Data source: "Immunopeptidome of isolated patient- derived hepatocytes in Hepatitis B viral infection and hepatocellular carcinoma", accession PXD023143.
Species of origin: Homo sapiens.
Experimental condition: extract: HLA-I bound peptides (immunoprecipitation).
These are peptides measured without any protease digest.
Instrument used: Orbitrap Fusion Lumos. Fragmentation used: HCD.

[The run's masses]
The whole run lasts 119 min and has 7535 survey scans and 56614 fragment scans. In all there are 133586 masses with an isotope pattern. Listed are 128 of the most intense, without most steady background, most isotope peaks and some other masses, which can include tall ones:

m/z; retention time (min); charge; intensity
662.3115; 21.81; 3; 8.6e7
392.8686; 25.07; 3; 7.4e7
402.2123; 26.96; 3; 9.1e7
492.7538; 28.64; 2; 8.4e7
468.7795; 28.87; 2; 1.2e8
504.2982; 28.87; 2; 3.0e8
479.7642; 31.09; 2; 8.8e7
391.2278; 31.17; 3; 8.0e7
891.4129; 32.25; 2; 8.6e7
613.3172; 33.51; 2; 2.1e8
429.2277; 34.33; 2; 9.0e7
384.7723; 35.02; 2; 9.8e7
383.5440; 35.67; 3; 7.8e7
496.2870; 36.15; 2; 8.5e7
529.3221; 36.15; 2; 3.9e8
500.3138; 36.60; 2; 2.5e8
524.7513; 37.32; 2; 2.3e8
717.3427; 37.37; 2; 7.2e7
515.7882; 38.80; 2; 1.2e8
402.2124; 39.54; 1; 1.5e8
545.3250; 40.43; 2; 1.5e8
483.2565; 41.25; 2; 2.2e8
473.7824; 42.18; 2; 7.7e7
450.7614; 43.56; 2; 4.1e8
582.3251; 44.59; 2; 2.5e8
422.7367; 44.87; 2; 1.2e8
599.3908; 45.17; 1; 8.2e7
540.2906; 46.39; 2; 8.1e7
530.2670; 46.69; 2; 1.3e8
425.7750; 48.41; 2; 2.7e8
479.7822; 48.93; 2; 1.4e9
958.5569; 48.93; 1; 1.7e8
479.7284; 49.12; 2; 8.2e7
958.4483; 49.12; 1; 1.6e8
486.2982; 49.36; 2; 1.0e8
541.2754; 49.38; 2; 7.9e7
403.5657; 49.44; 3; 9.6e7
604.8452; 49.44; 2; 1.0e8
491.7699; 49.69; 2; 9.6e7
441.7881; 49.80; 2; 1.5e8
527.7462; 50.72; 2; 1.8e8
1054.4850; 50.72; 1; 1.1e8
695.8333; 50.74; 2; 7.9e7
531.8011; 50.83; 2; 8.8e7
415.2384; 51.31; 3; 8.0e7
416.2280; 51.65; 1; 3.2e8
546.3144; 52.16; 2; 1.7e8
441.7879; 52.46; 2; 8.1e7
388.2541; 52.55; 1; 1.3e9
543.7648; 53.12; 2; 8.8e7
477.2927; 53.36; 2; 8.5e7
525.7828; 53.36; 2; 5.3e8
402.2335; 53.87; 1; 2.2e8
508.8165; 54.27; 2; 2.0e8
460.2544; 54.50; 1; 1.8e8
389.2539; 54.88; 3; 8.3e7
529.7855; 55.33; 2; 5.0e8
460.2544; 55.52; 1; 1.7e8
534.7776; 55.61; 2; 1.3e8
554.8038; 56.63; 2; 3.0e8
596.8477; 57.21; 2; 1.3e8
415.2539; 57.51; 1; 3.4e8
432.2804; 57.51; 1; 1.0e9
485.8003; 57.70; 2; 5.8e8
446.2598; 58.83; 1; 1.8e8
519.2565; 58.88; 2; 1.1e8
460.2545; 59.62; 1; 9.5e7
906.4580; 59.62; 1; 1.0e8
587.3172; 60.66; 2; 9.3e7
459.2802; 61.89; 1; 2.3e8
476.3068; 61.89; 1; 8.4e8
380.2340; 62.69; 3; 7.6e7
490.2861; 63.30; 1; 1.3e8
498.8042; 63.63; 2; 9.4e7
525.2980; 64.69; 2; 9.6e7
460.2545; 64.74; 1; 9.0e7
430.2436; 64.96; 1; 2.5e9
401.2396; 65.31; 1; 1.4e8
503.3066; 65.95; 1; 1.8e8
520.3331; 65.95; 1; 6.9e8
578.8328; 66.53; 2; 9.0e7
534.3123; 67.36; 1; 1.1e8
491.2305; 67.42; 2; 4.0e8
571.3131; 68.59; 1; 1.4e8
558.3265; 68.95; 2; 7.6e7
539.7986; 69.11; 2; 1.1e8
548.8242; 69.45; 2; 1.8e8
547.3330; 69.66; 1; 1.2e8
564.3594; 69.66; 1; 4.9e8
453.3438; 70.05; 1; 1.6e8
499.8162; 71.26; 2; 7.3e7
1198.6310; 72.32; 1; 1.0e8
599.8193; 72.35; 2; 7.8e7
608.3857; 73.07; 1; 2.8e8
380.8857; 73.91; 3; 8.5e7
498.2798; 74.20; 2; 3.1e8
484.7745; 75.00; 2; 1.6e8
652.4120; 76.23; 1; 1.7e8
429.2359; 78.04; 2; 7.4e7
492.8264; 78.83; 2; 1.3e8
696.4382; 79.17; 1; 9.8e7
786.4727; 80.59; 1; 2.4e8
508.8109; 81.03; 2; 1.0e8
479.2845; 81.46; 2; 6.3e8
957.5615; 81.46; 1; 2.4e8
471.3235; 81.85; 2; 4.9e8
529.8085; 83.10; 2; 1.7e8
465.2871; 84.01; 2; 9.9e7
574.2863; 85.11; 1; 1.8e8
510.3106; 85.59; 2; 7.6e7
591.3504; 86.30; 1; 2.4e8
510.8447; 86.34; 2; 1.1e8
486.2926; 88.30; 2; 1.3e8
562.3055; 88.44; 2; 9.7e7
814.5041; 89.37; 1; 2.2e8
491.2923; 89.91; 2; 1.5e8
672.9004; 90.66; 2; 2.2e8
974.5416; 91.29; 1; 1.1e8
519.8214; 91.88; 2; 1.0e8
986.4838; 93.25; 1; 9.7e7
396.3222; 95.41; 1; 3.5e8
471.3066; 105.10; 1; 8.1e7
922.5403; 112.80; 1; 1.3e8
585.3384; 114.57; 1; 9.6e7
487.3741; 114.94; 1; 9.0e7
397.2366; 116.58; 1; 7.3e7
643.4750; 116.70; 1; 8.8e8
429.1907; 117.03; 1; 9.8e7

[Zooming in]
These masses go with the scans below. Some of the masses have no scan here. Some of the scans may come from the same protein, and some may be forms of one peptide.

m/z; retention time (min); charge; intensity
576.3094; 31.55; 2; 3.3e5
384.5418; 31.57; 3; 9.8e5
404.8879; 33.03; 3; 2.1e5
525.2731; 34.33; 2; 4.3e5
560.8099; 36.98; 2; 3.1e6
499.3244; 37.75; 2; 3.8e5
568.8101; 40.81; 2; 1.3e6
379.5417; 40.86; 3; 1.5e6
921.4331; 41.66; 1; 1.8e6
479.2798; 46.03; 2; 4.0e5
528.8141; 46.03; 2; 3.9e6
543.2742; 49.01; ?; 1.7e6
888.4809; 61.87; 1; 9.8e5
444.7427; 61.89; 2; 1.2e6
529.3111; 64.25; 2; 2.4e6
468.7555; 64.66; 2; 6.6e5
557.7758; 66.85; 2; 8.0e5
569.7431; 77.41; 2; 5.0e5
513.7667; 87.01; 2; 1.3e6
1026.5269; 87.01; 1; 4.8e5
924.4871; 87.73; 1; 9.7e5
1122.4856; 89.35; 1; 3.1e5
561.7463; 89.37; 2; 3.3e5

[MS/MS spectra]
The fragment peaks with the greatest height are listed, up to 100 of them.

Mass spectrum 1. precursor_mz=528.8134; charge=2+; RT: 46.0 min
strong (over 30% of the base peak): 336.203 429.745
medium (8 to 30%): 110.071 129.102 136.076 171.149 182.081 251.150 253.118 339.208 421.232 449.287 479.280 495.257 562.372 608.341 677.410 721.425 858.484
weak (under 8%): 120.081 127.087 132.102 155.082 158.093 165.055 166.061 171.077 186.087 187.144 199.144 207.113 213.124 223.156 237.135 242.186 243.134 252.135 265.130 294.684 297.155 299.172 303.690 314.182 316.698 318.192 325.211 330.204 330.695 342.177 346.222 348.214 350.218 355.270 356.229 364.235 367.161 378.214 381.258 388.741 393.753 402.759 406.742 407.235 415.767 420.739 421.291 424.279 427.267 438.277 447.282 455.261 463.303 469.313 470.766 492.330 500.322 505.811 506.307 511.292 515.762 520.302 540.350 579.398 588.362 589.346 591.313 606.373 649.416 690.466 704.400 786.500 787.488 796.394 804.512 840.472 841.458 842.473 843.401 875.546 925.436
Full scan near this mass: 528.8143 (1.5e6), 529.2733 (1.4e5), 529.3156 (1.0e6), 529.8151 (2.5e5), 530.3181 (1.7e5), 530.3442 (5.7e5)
Fragment assignments: 429.745 (y7²⁺), 336.203 (b3), 858.484 (y7), 171.149 (a2), 608.341 (y5), 721.425 (y6), 110.071 (immonium H), 449.287 (b4), 495.257 (y4), 251.150 (int HL), 182.081 (y1), 479.280 (y8²⁺), 562.372 (b5), 421.232 (y7-NH3²⁺), 136.076 (immonium Y), 253.118 (y2), 438.277 (b8²⁺), 199.144 (b2), 186.087 (int NA), 364.235 (int HLI), 223.156 (int HL-CO), 875.546 (b8), 237.135 (int VH), 841.458 (y7-NH3), 704.400 (y6-NH3), 318.192 (b3-H2O), 492.330 (int HLIK), 469.313 (int LIKN), 158.093 (int NA-CO), 690.466 (b6), 402.759 (b7²⁺), 804.512 (b7), 367.161 (y3), 786.500 (b7-H2O), 520.302 (precursor-NH3²⁺), 421.291 (a4), 314.182 (int KNA), 427.267 (int IKNA), 242.186 (int IK), 350.218 (int VHL), 787.488 (b7-NH3), 393.753 (b7-H2O²⁺), 591.313 (y5-NH3), 463.303 (int VHLI), 470.766 (y8-NH3²⁺), 356.229 (int IKN), 355.270 (int LIK)
Ranking:
- VVHLIKNAY [99%]
Protein: Integrin beta-2 (ITGB2, P05107)

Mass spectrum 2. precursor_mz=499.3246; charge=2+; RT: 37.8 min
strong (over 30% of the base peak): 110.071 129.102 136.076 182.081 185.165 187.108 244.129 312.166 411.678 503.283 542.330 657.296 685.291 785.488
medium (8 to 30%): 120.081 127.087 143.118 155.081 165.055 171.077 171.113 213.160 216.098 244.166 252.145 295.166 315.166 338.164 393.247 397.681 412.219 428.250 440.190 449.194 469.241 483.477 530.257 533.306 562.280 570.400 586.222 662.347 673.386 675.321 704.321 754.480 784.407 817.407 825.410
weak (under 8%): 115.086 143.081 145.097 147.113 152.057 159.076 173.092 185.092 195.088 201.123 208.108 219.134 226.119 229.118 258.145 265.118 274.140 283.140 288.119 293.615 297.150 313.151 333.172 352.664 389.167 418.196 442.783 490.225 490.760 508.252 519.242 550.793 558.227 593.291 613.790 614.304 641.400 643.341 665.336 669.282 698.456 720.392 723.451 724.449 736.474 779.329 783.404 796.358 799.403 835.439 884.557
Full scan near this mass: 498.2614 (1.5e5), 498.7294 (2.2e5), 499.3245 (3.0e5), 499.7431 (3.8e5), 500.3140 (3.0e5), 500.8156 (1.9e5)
Fragment assignments: 785.488 (y7), 185.165 (a2), 129.102 (y1-H2O), 244.166 (y2), 393.247 (y7²⁺), 213.160 (b2), 754.480 (b7), 428.250 (b4), 570.400 (y5), 442.783 (y8²⁺), 884.557 (y8), 147.113 (y1), 698.456 (y6), 736.474 (b7-H2O)
Ranking:
- IVSQVKVPK [99%]
Protein: Ubiquitin-like modifier-activating enzyme 1 (UBA1, P22314)

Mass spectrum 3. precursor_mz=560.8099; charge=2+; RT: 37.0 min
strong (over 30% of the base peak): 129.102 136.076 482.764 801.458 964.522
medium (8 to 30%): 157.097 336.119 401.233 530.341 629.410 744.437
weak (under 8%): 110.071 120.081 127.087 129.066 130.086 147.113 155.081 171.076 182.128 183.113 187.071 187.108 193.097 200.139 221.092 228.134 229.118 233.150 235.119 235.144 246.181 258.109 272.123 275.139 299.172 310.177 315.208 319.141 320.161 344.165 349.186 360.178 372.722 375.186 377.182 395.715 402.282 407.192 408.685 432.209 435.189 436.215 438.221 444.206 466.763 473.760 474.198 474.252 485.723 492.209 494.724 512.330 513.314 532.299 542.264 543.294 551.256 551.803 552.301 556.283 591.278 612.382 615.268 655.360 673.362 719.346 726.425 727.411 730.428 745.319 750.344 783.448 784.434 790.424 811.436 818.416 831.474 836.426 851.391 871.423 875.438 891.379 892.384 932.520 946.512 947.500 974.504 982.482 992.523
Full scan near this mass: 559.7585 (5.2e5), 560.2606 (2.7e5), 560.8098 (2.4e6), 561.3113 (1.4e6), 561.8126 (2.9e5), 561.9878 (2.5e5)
Fragment assignments: 482.764 (y8²⁺), 801.458 (y7), 964.522 (y8), 136.076 (immonium Y), 129.102 (a2), 629.410 (y5), 744.437 (y6), 530.341 (y4), 401.233 (y7²⁺), 336.119 (int YGD), 157.097 (b2), 147.113 (y1), 402.282 (y3), 974.504 (b9), 474.252 (y8-NH3²⁺), 875.438 (b8), 532.299 (y9²⁺), 946.512 (y8-H2O), 947.500 (y8-NH3), 320.161 (b3), 221.092 (int YG), 784.434 (y7-NH3), 372.722 (y6²⁺), 200.139 (int VQ-CO), 783.448 (y7-H2O), 492.209 (b5), 473.760 (y8-H2O²⁺), 315.208 (y5²⁺), 130.086 (y1-NH3), 377.182 (b4), 246.181 (y2), 552.301 (precursor-NH3²⁺), 551.803 (precursor-H2O²⁺), 435.189 (int VYGD), 228.134 (int VQ), 349.186 (a4), 591.278 (b6), 612.382 (y5-NH3), 272.123 (int GDV), 513.314 (y4-NH3), 193.097 (int YG-CO), 726.425 (y6-H2O), 512.330 (y4-H2O), 727.411 (y6-NH3), 438.221 (b8²⁺), 474.198 (b5-H2O)
Ranking:
- GVYGDVQRVK [99%]
Protein: Polypyrimidine tract-binding protein 1 (PTBP1, P26599) (or a close relative)
Likely interfering peptide: STTTGHLIYK, charge 2, m/z 560.80; its peaks: 310.177 (y2), 730.428 (y6), 811.436 (b8), 831.474 (y7), 932.520 (y8)

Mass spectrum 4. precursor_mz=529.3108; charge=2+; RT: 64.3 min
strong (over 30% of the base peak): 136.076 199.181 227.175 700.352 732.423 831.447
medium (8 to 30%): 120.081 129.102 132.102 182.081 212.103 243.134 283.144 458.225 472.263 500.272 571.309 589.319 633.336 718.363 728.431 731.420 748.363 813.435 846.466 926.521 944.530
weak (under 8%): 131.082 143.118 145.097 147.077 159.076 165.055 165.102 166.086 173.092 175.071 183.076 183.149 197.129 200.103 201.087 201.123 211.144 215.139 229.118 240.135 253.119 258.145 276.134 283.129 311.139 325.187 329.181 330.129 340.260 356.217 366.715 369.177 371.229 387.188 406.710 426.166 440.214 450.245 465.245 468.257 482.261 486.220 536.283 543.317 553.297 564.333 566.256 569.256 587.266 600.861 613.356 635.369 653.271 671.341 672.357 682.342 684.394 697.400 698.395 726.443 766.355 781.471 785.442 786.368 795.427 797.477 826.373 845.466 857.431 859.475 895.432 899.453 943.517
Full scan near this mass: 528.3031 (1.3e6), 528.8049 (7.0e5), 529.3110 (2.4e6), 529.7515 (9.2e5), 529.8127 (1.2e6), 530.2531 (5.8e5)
Fragment assignments: 831.447 (y7), 199.181 (a2), 227.175 (b2), 700.352 (y6-H2O), 718.363 (y6), 944.530 (y8), 589.319 (y5), 571.309 (y5-H2O), 813.435 (y7-H2O), 132.102 (y1), 500.272 (int LEKE), 243.134 (y2-H2O), 926.521 (b8), 458.225 (int EKEA), 371.229 (int LEK), 240.135 (int EK-H2O), 797.477 (b7), 173.092 (int EA-CO), 258.145 (int EK), 329.181 (int KEA), 340.260 (b3), 387.188 (int EKE), 726.443 (b6), 201.087 (int EA), 356.217 (int LLE), 369.177 (int EKE-H2O), 183.076 (int EA-H2O), 330.129 (int EAE)
Ranking:
- ILLEKEAEL [99%]
Protein: Septin-2 (SEPTIN2, Q15019)
Likely interfering peptide: YFDPANGKF, charge 2, m/z 529.75; its peaks: 166.086 (y1), 311.139 (b2), 426.166 (b3), 465.245 (y4), 536.283 (y5), 633.336 (y6), 748.363 (y7), 895.432 (y8)

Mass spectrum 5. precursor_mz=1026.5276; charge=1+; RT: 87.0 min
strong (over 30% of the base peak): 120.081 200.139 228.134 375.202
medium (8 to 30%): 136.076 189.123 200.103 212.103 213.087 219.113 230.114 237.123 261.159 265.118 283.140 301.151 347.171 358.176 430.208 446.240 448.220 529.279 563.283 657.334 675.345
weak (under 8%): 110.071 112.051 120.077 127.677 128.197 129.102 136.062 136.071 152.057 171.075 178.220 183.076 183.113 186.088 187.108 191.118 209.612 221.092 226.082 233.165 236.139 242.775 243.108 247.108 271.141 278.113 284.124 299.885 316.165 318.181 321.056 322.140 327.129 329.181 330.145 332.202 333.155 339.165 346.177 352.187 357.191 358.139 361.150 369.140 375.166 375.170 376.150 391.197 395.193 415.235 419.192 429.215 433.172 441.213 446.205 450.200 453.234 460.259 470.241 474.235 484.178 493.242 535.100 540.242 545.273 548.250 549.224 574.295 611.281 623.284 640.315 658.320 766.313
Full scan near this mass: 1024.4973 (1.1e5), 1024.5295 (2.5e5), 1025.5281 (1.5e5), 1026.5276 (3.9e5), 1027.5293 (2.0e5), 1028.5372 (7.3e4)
Fragment assignments: 375.202 (b3), 228.134 (b2), 120.081 (immonium F), 200.139 (a2), 136.076 (immonium Y), 446.240 (b4), 283.140 (int AQT-H2O), 347.171 (int FAQ), 301.151 (int AQT), 448.220 (int FAQT), 657.334 (b6-H2O), 189.123 (y2), 675.345 (b6), 563.283 (y5-H2O), 352.187 (y3), 658.320 (b6-NH3), 322.140 (int TYG), 574.295 (b5), 429.215 (b4-NH3), 450.200 (int QTYG), 453.234 (y4)
Ranking:
- NLFAQTYGL [99%]
Protein: Ubiquitin-like modifier-activating enzyme 1 (UBA1, P22314)

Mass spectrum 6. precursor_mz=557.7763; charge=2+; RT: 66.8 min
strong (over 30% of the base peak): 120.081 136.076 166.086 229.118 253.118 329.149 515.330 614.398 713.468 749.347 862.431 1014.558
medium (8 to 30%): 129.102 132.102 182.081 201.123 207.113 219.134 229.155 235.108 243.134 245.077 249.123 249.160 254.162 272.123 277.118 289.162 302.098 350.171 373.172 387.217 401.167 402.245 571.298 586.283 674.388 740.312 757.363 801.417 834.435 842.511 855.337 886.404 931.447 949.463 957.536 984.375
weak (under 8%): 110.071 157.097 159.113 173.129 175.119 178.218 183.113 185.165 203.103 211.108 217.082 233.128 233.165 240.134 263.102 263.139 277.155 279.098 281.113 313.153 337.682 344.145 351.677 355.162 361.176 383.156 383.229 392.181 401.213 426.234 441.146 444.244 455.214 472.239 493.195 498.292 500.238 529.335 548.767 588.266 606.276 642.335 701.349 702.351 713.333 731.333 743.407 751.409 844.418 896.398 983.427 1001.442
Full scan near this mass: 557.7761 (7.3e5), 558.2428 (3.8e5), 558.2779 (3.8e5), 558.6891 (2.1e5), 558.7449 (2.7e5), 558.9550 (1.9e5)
Fragment assignments: 253.118 (y2), 166.086 (y1), 136.076 (immonium Y), 749.347 (b6), 120.081 (immonium F), 862.431 (b7), 949.463 (b8), 586.283 (b5), 235.108 (y2-H2O), 834.435 (a7), 931.447 (b8-H2O), 844.418 (b7-H2O), 240.134 (b2-NH3), 731.333 (b6-H2O), 493.195 (int AEEY), 548.767 (precursor-H2O²⁺)
Ranking:
- KQAEEYLSF [98%]
Protein: PCI domain-containing protein 2 (PCID2, Q5JVF3)

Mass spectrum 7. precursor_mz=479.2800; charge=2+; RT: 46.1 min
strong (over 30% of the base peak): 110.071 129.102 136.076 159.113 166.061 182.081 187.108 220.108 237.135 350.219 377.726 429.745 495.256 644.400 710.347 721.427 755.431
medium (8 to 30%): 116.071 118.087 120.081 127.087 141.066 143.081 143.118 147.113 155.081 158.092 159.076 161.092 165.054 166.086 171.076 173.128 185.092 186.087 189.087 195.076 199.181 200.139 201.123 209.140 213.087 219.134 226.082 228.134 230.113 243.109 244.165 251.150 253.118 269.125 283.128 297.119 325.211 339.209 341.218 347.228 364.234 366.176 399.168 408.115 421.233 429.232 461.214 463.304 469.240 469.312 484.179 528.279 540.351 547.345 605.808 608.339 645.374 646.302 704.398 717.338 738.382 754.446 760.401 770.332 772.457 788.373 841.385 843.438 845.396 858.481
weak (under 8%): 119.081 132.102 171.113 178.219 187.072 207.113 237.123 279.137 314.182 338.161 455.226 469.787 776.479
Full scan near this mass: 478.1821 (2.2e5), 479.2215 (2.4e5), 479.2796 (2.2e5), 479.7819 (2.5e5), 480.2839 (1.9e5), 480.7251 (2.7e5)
Compared with scan 1, the neutral mass is about 99.07 Da lighter. Shared peaks include scan 1's y1, y2, y4, y5, y6, y7 and y7²⁺. Moved by the same mass: scan 1's b3 to 237.135 (b2 here), b4 to 350.219 (b3 here), b5 to 463.304 (b4 here), b8 to 776.479 (b7 here).
Fragment assignments: 237.135 (b2), 429.745 (y7²⁺), 182.081 (y1), 136.076 (immonium Y), 721.427 (y6), 495.256 (y4), 350.219 (b3), 110.071 (immonium H), 608.339 (y5), 209.140 (a2), 364.234 (int HLI), 253.118 (y2), 421.233 (y7-NH3²⁺), 469.312 (int LIKN), 858.481 (y7), 463.304 (b4), 704.398 (y6-NH3), 776.479 (b7), 314.182 (int KNA)
Ranking:
- VHLIKNAY [99%]
Protein: Integrin beta-2 (ITGB2, P05107)

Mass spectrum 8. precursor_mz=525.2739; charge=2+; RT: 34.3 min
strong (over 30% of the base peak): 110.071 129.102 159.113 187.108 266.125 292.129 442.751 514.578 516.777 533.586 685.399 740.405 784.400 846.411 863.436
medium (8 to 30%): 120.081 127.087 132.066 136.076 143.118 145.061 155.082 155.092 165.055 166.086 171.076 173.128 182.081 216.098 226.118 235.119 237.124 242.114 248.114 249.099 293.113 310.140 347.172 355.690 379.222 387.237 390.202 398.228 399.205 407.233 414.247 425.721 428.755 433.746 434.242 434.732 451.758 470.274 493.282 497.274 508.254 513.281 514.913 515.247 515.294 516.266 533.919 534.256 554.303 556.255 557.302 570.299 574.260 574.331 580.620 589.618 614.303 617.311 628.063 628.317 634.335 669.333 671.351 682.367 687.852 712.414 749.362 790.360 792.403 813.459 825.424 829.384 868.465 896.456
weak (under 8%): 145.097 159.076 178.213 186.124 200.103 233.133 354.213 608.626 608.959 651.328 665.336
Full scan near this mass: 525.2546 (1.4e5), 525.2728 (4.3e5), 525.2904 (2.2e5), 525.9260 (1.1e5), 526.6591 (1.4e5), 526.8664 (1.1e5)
Fragment assignments: 159.113 (a2), 863.436 (y7), 740.405 (b7), 187.108 (b2), 292.129 (y2-H2O), 846.411 (y7-NH3), 182.081 (y1), 136.076 (immonium Y), 868.465 (b8), 515.294 (b5), 293.113 (y2-NH3), 712.414 (a7), 516.266 (precursor-H2O²⁺), 434.732 (b8²⁺), 414.247 (b4), 792.403 (y6), 310.140 (y2)
Ranking:
- SVARTPQQY [99%]
Protein: Ecto-ADP-ribosyltransferase 4 (ART4, Q93070)

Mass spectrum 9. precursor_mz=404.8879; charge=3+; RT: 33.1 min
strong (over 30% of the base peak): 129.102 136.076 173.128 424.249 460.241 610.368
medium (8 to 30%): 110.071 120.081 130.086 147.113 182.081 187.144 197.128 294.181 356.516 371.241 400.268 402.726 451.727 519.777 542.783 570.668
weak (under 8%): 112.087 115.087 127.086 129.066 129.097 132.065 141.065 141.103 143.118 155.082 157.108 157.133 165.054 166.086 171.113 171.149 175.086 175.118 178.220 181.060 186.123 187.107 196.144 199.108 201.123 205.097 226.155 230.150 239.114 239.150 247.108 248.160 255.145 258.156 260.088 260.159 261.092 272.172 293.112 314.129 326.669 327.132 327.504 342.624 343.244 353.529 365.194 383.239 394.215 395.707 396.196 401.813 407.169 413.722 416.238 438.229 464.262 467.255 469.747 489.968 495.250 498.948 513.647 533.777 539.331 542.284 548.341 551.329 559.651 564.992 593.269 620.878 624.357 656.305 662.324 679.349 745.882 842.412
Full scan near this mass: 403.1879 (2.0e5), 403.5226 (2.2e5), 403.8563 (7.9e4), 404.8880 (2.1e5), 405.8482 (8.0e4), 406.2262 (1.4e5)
Fragment assignments: 460.241 (b7²⁺), 129.102 (y1-H2O), 136.076 (immonium Y), 120.081 (immonium F), 147.113 (y1), 294.181 (y2), 130.086 (y1-NH3), 371.241 (b3), 451.727 (b7-NH3²⁺), 402.726 (b6²⁺), 519.777 (y8-H2O²⁺), 679.349 (y5), 533.777 (b8²⁺), 186.123 (b3²⁺), 258.156 (b2), 112.087 (immonium R-NH3), 343.244 (a3), 842.412 (y6), 662.324 (y5-NH3), 394.215 (b6-NH3²⁺)
Ranking:
- RTIYNRDFK [99%]
Protein: Helicase MOV-10 (MOV10, Q9HCE1)

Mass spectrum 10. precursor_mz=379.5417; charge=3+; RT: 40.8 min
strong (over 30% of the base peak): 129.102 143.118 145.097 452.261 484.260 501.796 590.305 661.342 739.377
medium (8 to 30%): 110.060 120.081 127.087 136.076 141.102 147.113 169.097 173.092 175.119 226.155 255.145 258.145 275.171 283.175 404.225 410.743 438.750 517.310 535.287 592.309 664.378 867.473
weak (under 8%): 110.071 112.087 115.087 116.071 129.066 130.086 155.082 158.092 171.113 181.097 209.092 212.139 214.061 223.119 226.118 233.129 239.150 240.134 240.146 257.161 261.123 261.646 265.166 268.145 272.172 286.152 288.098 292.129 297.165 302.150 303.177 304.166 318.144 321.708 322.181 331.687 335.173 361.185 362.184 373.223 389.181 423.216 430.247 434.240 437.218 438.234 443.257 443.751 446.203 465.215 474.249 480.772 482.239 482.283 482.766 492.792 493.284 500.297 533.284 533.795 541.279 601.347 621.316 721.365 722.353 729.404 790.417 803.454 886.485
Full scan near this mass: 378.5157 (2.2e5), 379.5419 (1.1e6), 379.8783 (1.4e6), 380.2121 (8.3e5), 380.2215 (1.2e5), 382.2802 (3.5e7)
Fragment assignments: 129.102 (y1-H2O), 739.377 (y6), 145.097 (a2), 592.309 (y5), 173.092 (b2), 867.473 (y7), 136.076 (immonium Y), 120.081 (immonium F), 535.287 (y4), 258.145 (y2-NH3), 275.171 (y2), 147.113 (y1), 130.086 (y1-NH3), 373.223 (int PKF), 434.240 (y7²⁺), 722.353 (y6-NH3), 389.181 (int PYQ), 257.161 (y2-H2O), 482.766 (y8²⁺), 430.247 (int PKFG), 423.216 (b8-NH3²⁺), 446.203 (int GPYQ), 438.234 (y3), 474.249 (y8-NH3²⁺), 533.284 (y9²⁺), 318.144 (int GPY), 155.082 (b2-H2O), 465.215 (int FGPY), 322.181 (y8³⁺), 302.150 (int FGP), 268.145 (y4²⁺)
Ranking:
- ATPKFGPYQK [99%]
Protein: Serine/threonine-protein kinase LATS2 (LATS2, Q9NRM7)

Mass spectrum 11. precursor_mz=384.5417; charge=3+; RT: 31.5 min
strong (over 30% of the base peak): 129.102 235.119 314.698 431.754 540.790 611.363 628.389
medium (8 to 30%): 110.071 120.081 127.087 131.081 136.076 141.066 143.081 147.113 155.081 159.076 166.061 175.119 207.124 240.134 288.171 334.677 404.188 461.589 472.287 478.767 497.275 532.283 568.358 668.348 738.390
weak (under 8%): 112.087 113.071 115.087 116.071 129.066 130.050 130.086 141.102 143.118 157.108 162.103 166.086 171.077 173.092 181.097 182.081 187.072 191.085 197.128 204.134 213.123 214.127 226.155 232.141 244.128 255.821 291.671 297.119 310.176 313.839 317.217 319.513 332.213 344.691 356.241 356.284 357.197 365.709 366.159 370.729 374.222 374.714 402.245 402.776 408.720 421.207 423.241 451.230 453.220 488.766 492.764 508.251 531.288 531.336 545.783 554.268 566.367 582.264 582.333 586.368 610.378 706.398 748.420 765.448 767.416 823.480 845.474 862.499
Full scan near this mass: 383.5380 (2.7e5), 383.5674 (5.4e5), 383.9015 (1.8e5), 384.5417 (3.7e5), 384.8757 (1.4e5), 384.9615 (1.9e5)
Fragment assignments: 431.754 (y7²⁺), 628.389 (y5), 235.119 (int PH), 314.698 (y5²⁺), 611.363 (y5-NH3), 540.790 (y9²⁺), 110.071 (immonium H), 497.275 (y8²⁺), 159.076 (b2), 207.124 (int PH-CO), 288.171 (y7³⁺), 131.081 (a2), 175.119 (y1), 141.066 (b2-H2O), 374.714 (y6-NH3²⁺), 423.241 (y7-NH3²⁺), 112.087 (immonium R-NH3), 765.448 (y6), 610.378 (y5-H2O), 374.222 (y6-H2O²⁺), 157.108 (y1-H2O), 748.420 (y6-NH3), 845.474 (y7-NH3), 488.766 (y8-NH3²⁺), 531.336 (y4), 862.499 (y7), 366.159 (int MPH)
Ranking:
- ASMPHPLRSR [99%]
Protein: Protein Shroom4 (SHROOM4, Q9ULL8)

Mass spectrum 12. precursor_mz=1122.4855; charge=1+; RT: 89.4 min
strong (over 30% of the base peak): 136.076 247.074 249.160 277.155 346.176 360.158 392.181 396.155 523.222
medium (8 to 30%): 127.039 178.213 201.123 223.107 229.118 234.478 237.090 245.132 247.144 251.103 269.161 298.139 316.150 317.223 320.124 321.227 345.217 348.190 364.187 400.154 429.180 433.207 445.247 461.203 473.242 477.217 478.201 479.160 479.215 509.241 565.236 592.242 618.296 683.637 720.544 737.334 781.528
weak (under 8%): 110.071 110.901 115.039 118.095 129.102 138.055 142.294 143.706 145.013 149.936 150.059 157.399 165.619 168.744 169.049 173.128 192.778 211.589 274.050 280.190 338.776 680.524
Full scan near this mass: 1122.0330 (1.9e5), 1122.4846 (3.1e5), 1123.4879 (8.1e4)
Fragment assignments: 249.160 (a2), 360.158 (int LMD), 136.076 (immonium Y), 277.155 (b2), 523.222 (b4), 346.176 (int LSY-H2O), 237.090 (y2), 364.187 (int LSY), 298.139 (int DLS-H2O), 473.242 (int LMDL), 316.150 (int DLS), 479.215 (int DLSY), 400.154 (y3), 618.296 (b5-H2O), 150.059 (y1)
Ranking:
- YLMDLSYSM [98%]
Protein: Integrin beta-2 (ITGB2, P05107) (or a close relative)

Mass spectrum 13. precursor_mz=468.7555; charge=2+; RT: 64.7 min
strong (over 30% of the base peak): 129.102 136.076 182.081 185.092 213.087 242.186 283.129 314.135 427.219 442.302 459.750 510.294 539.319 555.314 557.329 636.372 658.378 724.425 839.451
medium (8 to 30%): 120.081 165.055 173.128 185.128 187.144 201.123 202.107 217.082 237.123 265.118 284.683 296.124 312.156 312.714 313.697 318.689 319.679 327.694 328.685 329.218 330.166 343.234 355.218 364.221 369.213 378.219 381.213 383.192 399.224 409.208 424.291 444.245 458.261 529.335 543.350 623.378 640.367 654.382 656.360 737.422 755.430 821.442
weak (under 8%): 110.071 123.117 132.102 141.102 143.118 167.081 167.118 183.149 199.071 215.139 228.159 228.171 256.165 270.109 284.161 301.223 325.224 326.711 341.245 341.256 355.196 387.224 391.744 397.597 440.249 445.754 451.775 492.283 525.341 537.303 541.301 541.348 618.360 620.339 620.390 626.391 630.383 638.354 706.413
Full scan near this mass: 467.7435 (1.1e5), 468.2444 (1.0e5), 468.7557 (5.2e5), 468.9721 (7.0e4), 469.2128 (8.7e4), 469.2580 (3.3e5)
Fragment assignments: 213.087 (b2), 283.129 (y2), 182.081 (y1), 185.092 (a2), 314.135 (b3), 442.302 (int TLKV), 839.451 (y7), 136.076 (immonium Y), 636.372 (b6-H2O), 510.294 (y4), 724.425 (y6), 427.219 (b4), 242.186 (int LK), 555.314 (b5), 459.750 (precursor-H2O²⁺), 312.156 (int DTL-H2O), 458.261 (int DTLK), 654.382 (b6), 755.430 (b7), 343.234 (int TLK), 378.219 (b7²⁺), 201.123 (int VT), 623.378 (y5), 399.224 (a4), 318.689 (b6-H2O²⁺), 409.208 (b4-H2O), 369.213 (b7-H2O²⁺), 821.442 (y7-H2O), 265.118 (y2-H2O), 330.166 (int DTL), 296.124 (b3-H2O), 329.218 (int KVT), 327.694 (b6²⁺), 187.144 (int TL-CO), 737.422 (b7-H2O), 173.128 (int VT-CO), 217.082 (int DT), 215.139 (int TL), 492.283 (y4-H2O), 706.413 (y6-H2O), 626.391 (a6), 228.171 (int KV), 341.256 (int LKV), 199.071 (int DT-H2O), 537.303 (b5-H2O), 325.224 (int TLK-H2O)
Ranking:
- PDTLKVTY [99%]
Protein: Integrin beta-2 (ITGB2, P05107)

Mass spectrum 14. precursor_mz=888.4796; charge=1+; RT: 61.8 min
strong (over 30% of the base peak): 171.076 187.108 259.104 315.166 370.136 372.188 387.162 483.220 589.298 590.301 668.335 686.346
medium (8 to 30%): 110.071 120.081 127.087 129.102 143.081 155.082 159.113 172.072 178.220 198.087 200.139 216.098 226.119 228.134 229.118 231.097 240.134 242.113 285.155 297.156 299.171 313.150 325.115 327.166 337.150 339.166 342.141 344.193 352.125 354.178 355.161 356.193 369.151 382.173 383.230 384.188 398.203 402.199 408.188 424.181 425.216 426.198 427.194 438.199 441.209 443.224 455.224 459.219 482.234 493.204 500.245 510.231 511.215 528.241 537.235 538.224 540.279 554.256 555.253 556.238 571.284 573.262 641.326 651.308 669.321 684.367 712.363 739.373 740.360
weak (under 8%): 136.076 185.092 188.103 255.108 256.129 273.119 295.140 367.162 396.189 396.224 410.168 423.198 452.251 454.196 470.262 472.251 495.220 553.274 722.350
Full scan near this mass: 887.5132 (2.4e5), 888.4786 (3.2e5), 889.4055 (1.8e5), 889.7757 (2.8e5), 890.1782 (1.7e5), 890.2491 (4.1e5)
Fragment assignments: 686.346 (b7), 315.166 (b3), 372.188 (int VQSG), 259.104 (int SGN), 187.108 (b2), 387.162 (int QSGN), 668.335 (b7-H2O), 556.238 (b6-NH3), 159.113 (a2), 285.155 (int GNL), 573.262 (b6), 555.253 (b6-H2O), 299.171 (int NLA), 669.321 (b7-NH3), 441.209 (b5-H2O), 356.193 (int GNLA), 684.367 (y7-H2O), 384.188 (b4-H2O), 740.360 (b8-NH3), 402.199 (b4), 739.373 (b8-H2O), 459.219 (b5), 255.108 (int QSG-H2O), 470.262 (y5-NH3), 273.119 (int QSG)
Ranking:
- SVQSGNLAL [99%]
Protein: Polypyrimidine tract-binding protein 1 (PTBP1, P26599)

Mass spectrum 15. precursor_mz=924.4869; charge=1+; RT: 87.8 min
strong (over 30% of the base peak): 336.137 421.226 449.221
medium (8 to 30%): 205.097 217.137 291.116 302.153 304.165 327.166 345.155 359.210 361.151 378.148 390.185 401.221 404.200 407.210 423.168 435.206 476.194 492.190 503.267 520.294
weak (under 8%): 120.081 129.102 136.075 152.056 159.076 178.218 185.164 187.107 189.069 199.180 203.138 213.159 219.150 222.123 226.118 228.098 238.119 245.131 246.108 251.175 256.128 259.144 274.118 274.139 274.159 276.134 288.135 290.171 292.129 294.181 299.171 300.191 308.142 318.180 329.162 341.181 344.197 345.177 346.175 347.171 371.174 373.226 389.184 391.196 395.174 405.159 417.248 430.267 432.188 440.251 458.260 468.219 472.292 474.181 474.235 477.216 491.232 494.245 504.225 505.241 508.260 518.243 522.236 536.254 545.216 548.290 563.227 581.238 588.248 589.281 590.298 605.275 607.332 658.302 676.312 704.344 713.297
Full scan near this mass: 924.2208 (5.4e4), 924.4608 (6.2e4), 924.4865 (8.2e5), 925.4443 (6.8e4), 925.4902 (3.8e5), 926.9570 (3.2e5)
Fragment assignments: 336.137 (b3), 421.226 (a4), 449.221 (b4), 302.153 (int GMI), 205.097 (b2), 401.221 (int GMIV), 520.294 (a5), 120.081 (immonium F), 548.290 (b5), 228.098 (int SSA-H2O), 203.138 (y2), 246.108 (int SSA), 256.128 (int VSS-H2O), 345.177 (int VSSA), 300.191 (int IVS), 290.171 (y3), 458.260 (y5-H2O), 344.197 (int MIV), 308.142 (a3), 704.344 (b7-H2O), 274.139 (int VSS)
Ranking:
- FGMIVSSAL [99%]
Protein: Signal peptidase complex catalytic subunit SEC11A (SEC11A, P67812) (or a close relative)

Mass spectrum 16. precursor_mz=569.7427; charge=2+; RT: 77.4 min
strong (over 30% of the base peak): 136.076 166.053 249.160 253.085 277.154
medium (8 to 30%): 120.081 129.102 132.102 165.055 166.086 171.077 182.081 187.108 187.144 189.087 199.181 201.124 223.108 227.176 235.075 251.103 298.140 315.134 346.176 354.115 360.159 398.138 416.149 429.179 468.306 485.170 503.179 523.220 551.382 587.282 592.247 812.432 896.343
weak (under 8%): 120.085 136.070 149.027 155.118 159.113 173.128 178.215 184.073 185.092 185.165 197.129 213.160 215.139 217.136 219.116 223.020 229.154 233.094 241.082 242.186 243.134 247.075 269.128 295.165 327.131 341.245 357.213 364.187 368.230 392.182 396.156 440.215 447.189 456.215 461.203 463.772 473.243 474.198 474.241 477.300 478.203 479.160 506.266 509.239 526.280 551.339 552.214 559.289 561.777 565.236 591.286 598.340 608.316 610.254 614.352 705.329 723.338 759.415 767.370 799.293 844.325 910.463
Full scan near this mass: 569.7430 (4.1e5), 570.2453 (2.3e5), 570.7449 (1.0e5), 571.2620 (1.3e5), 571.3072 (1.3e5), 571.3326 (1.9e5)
Relative to scan 12, the neutral mass is about 15.99 Da heavier. The peaks in common include scan 12's b2 and b4. Moved by the same mass: scan 12's y1 to 166.053, y2 to 253.085, y3 to 416.149.
Fragment assignments: 253.085 (y2), 136.076 (immonium Y), 249.160 (a2), 166.053 (y1), 277.154 (b2), 416.149 (y3), 360.159 (int LMD), 235.075 (y2-H2O), 189.087 (y2-CH4SO), 523.220 (b4), 398.138 (y3-H2O), 503.179 (y4), 223.108 (int SY-CO), 346.176 (int LSY-H2O), 251.103 (int SY), 201.124 (int LS), 485.170 (y4-H2O), 844.325 (y7-H2O), 447.189 (int MDLS), 173.128 (int LS-CO), 247.075 (int MD), 723.338 (b6), 705.329 (b6-H2O), 473.243 (int LMDL), 364.187 (int LSY)
Ranking:
- YLMDLSYSM[Oxidation] [99%]
Protein: Integrin beta-2 (ITGB2, P05107) (or a close relative)

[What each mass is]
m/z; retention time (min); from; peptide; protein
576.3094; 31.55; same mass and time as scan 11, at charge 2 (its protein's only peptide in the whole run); ASMPHPLRSR; SHROOM4 (rests on one peptide)
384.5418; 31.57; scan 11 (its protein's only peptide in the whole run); ASMPHPLRSR; SHROOM4 (rests on one peptide)
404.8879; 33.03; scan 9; RTIYNRDFK; MOV10
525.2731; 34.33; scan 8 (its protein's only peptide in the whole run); SVARTPQQY; ART4 (rests on one peptide)
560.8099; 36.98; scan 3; GVYGDVQRVK; PTBP1 (or a close relative)
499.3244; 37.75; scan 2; IVSQVKVPK; UBA1
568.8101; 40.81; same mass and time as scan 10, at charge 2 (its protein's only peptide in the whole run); ATPKFGPYQK; LATS2 (rests on one peptide)
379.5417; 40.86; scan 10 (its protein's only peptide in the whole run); ATPKFGPYQK; LATS2 (rests on one peptide)
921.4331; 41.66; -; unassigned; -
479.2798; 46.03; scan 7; VHLIKNAY; ITGB2
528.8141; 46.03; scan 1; VVHLIKNAY; ITGB2
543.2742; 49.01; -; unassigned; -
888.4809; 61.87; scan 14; SVQSGNLAL; PTBP1
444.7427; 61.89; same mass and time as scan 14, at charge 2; SVQSGNLAL; PTBP1
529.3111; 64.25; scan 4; ILLEKEAEL; SEPTIN2
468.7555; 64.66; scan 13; PDTLKVTY; ITGB2
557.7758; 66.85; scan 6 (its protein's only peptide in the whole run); KQAEEYLSF; PCID2 (rests on one peptide)
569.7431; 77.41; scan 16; YLMDLSYSM[Oxidation]; ITGB2 (or a close relative)
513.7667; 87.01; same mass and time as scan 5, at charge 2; NLFAQTYGL; UBA1
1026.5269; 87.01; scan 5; NLFAQTYGL; UBA1
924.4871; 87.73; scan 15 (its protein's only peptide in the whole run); FGMIVSSAL; SEC11A (or a close relative) (rests on one peptide)
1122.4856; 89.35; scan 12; YLMDLSYSM; ITGB2 (or a close relative)
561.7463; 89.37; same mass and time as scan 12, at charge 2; YLMDLSYSM; ITGB2 (or a close relative)

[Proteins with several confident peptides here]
- Scans 1, 7, 12, 13 and 16: 4 peptides of Integrin beta-2 (ITGB2, P05107). These scans cover residues 131-139, 352-360 and 375-382 of its 769 residues. 1 of the peptides could also come from a close relative.
- Scans 2 and 5: 2 peptides of Ubiquitin-like modifier-activating enzyme 1 (UBA1, P22314). These scans cover residues 291-299 and 770-778 of its 1058 residues.
- Scans 3 and 14: 2 peptides of Polypyrimidine tract-binding protein 1 (PTBP1, P26599). These scans cover residues 156-164 and 385-394 of its 557 residues. 1 of the peptides could also come from a close relative.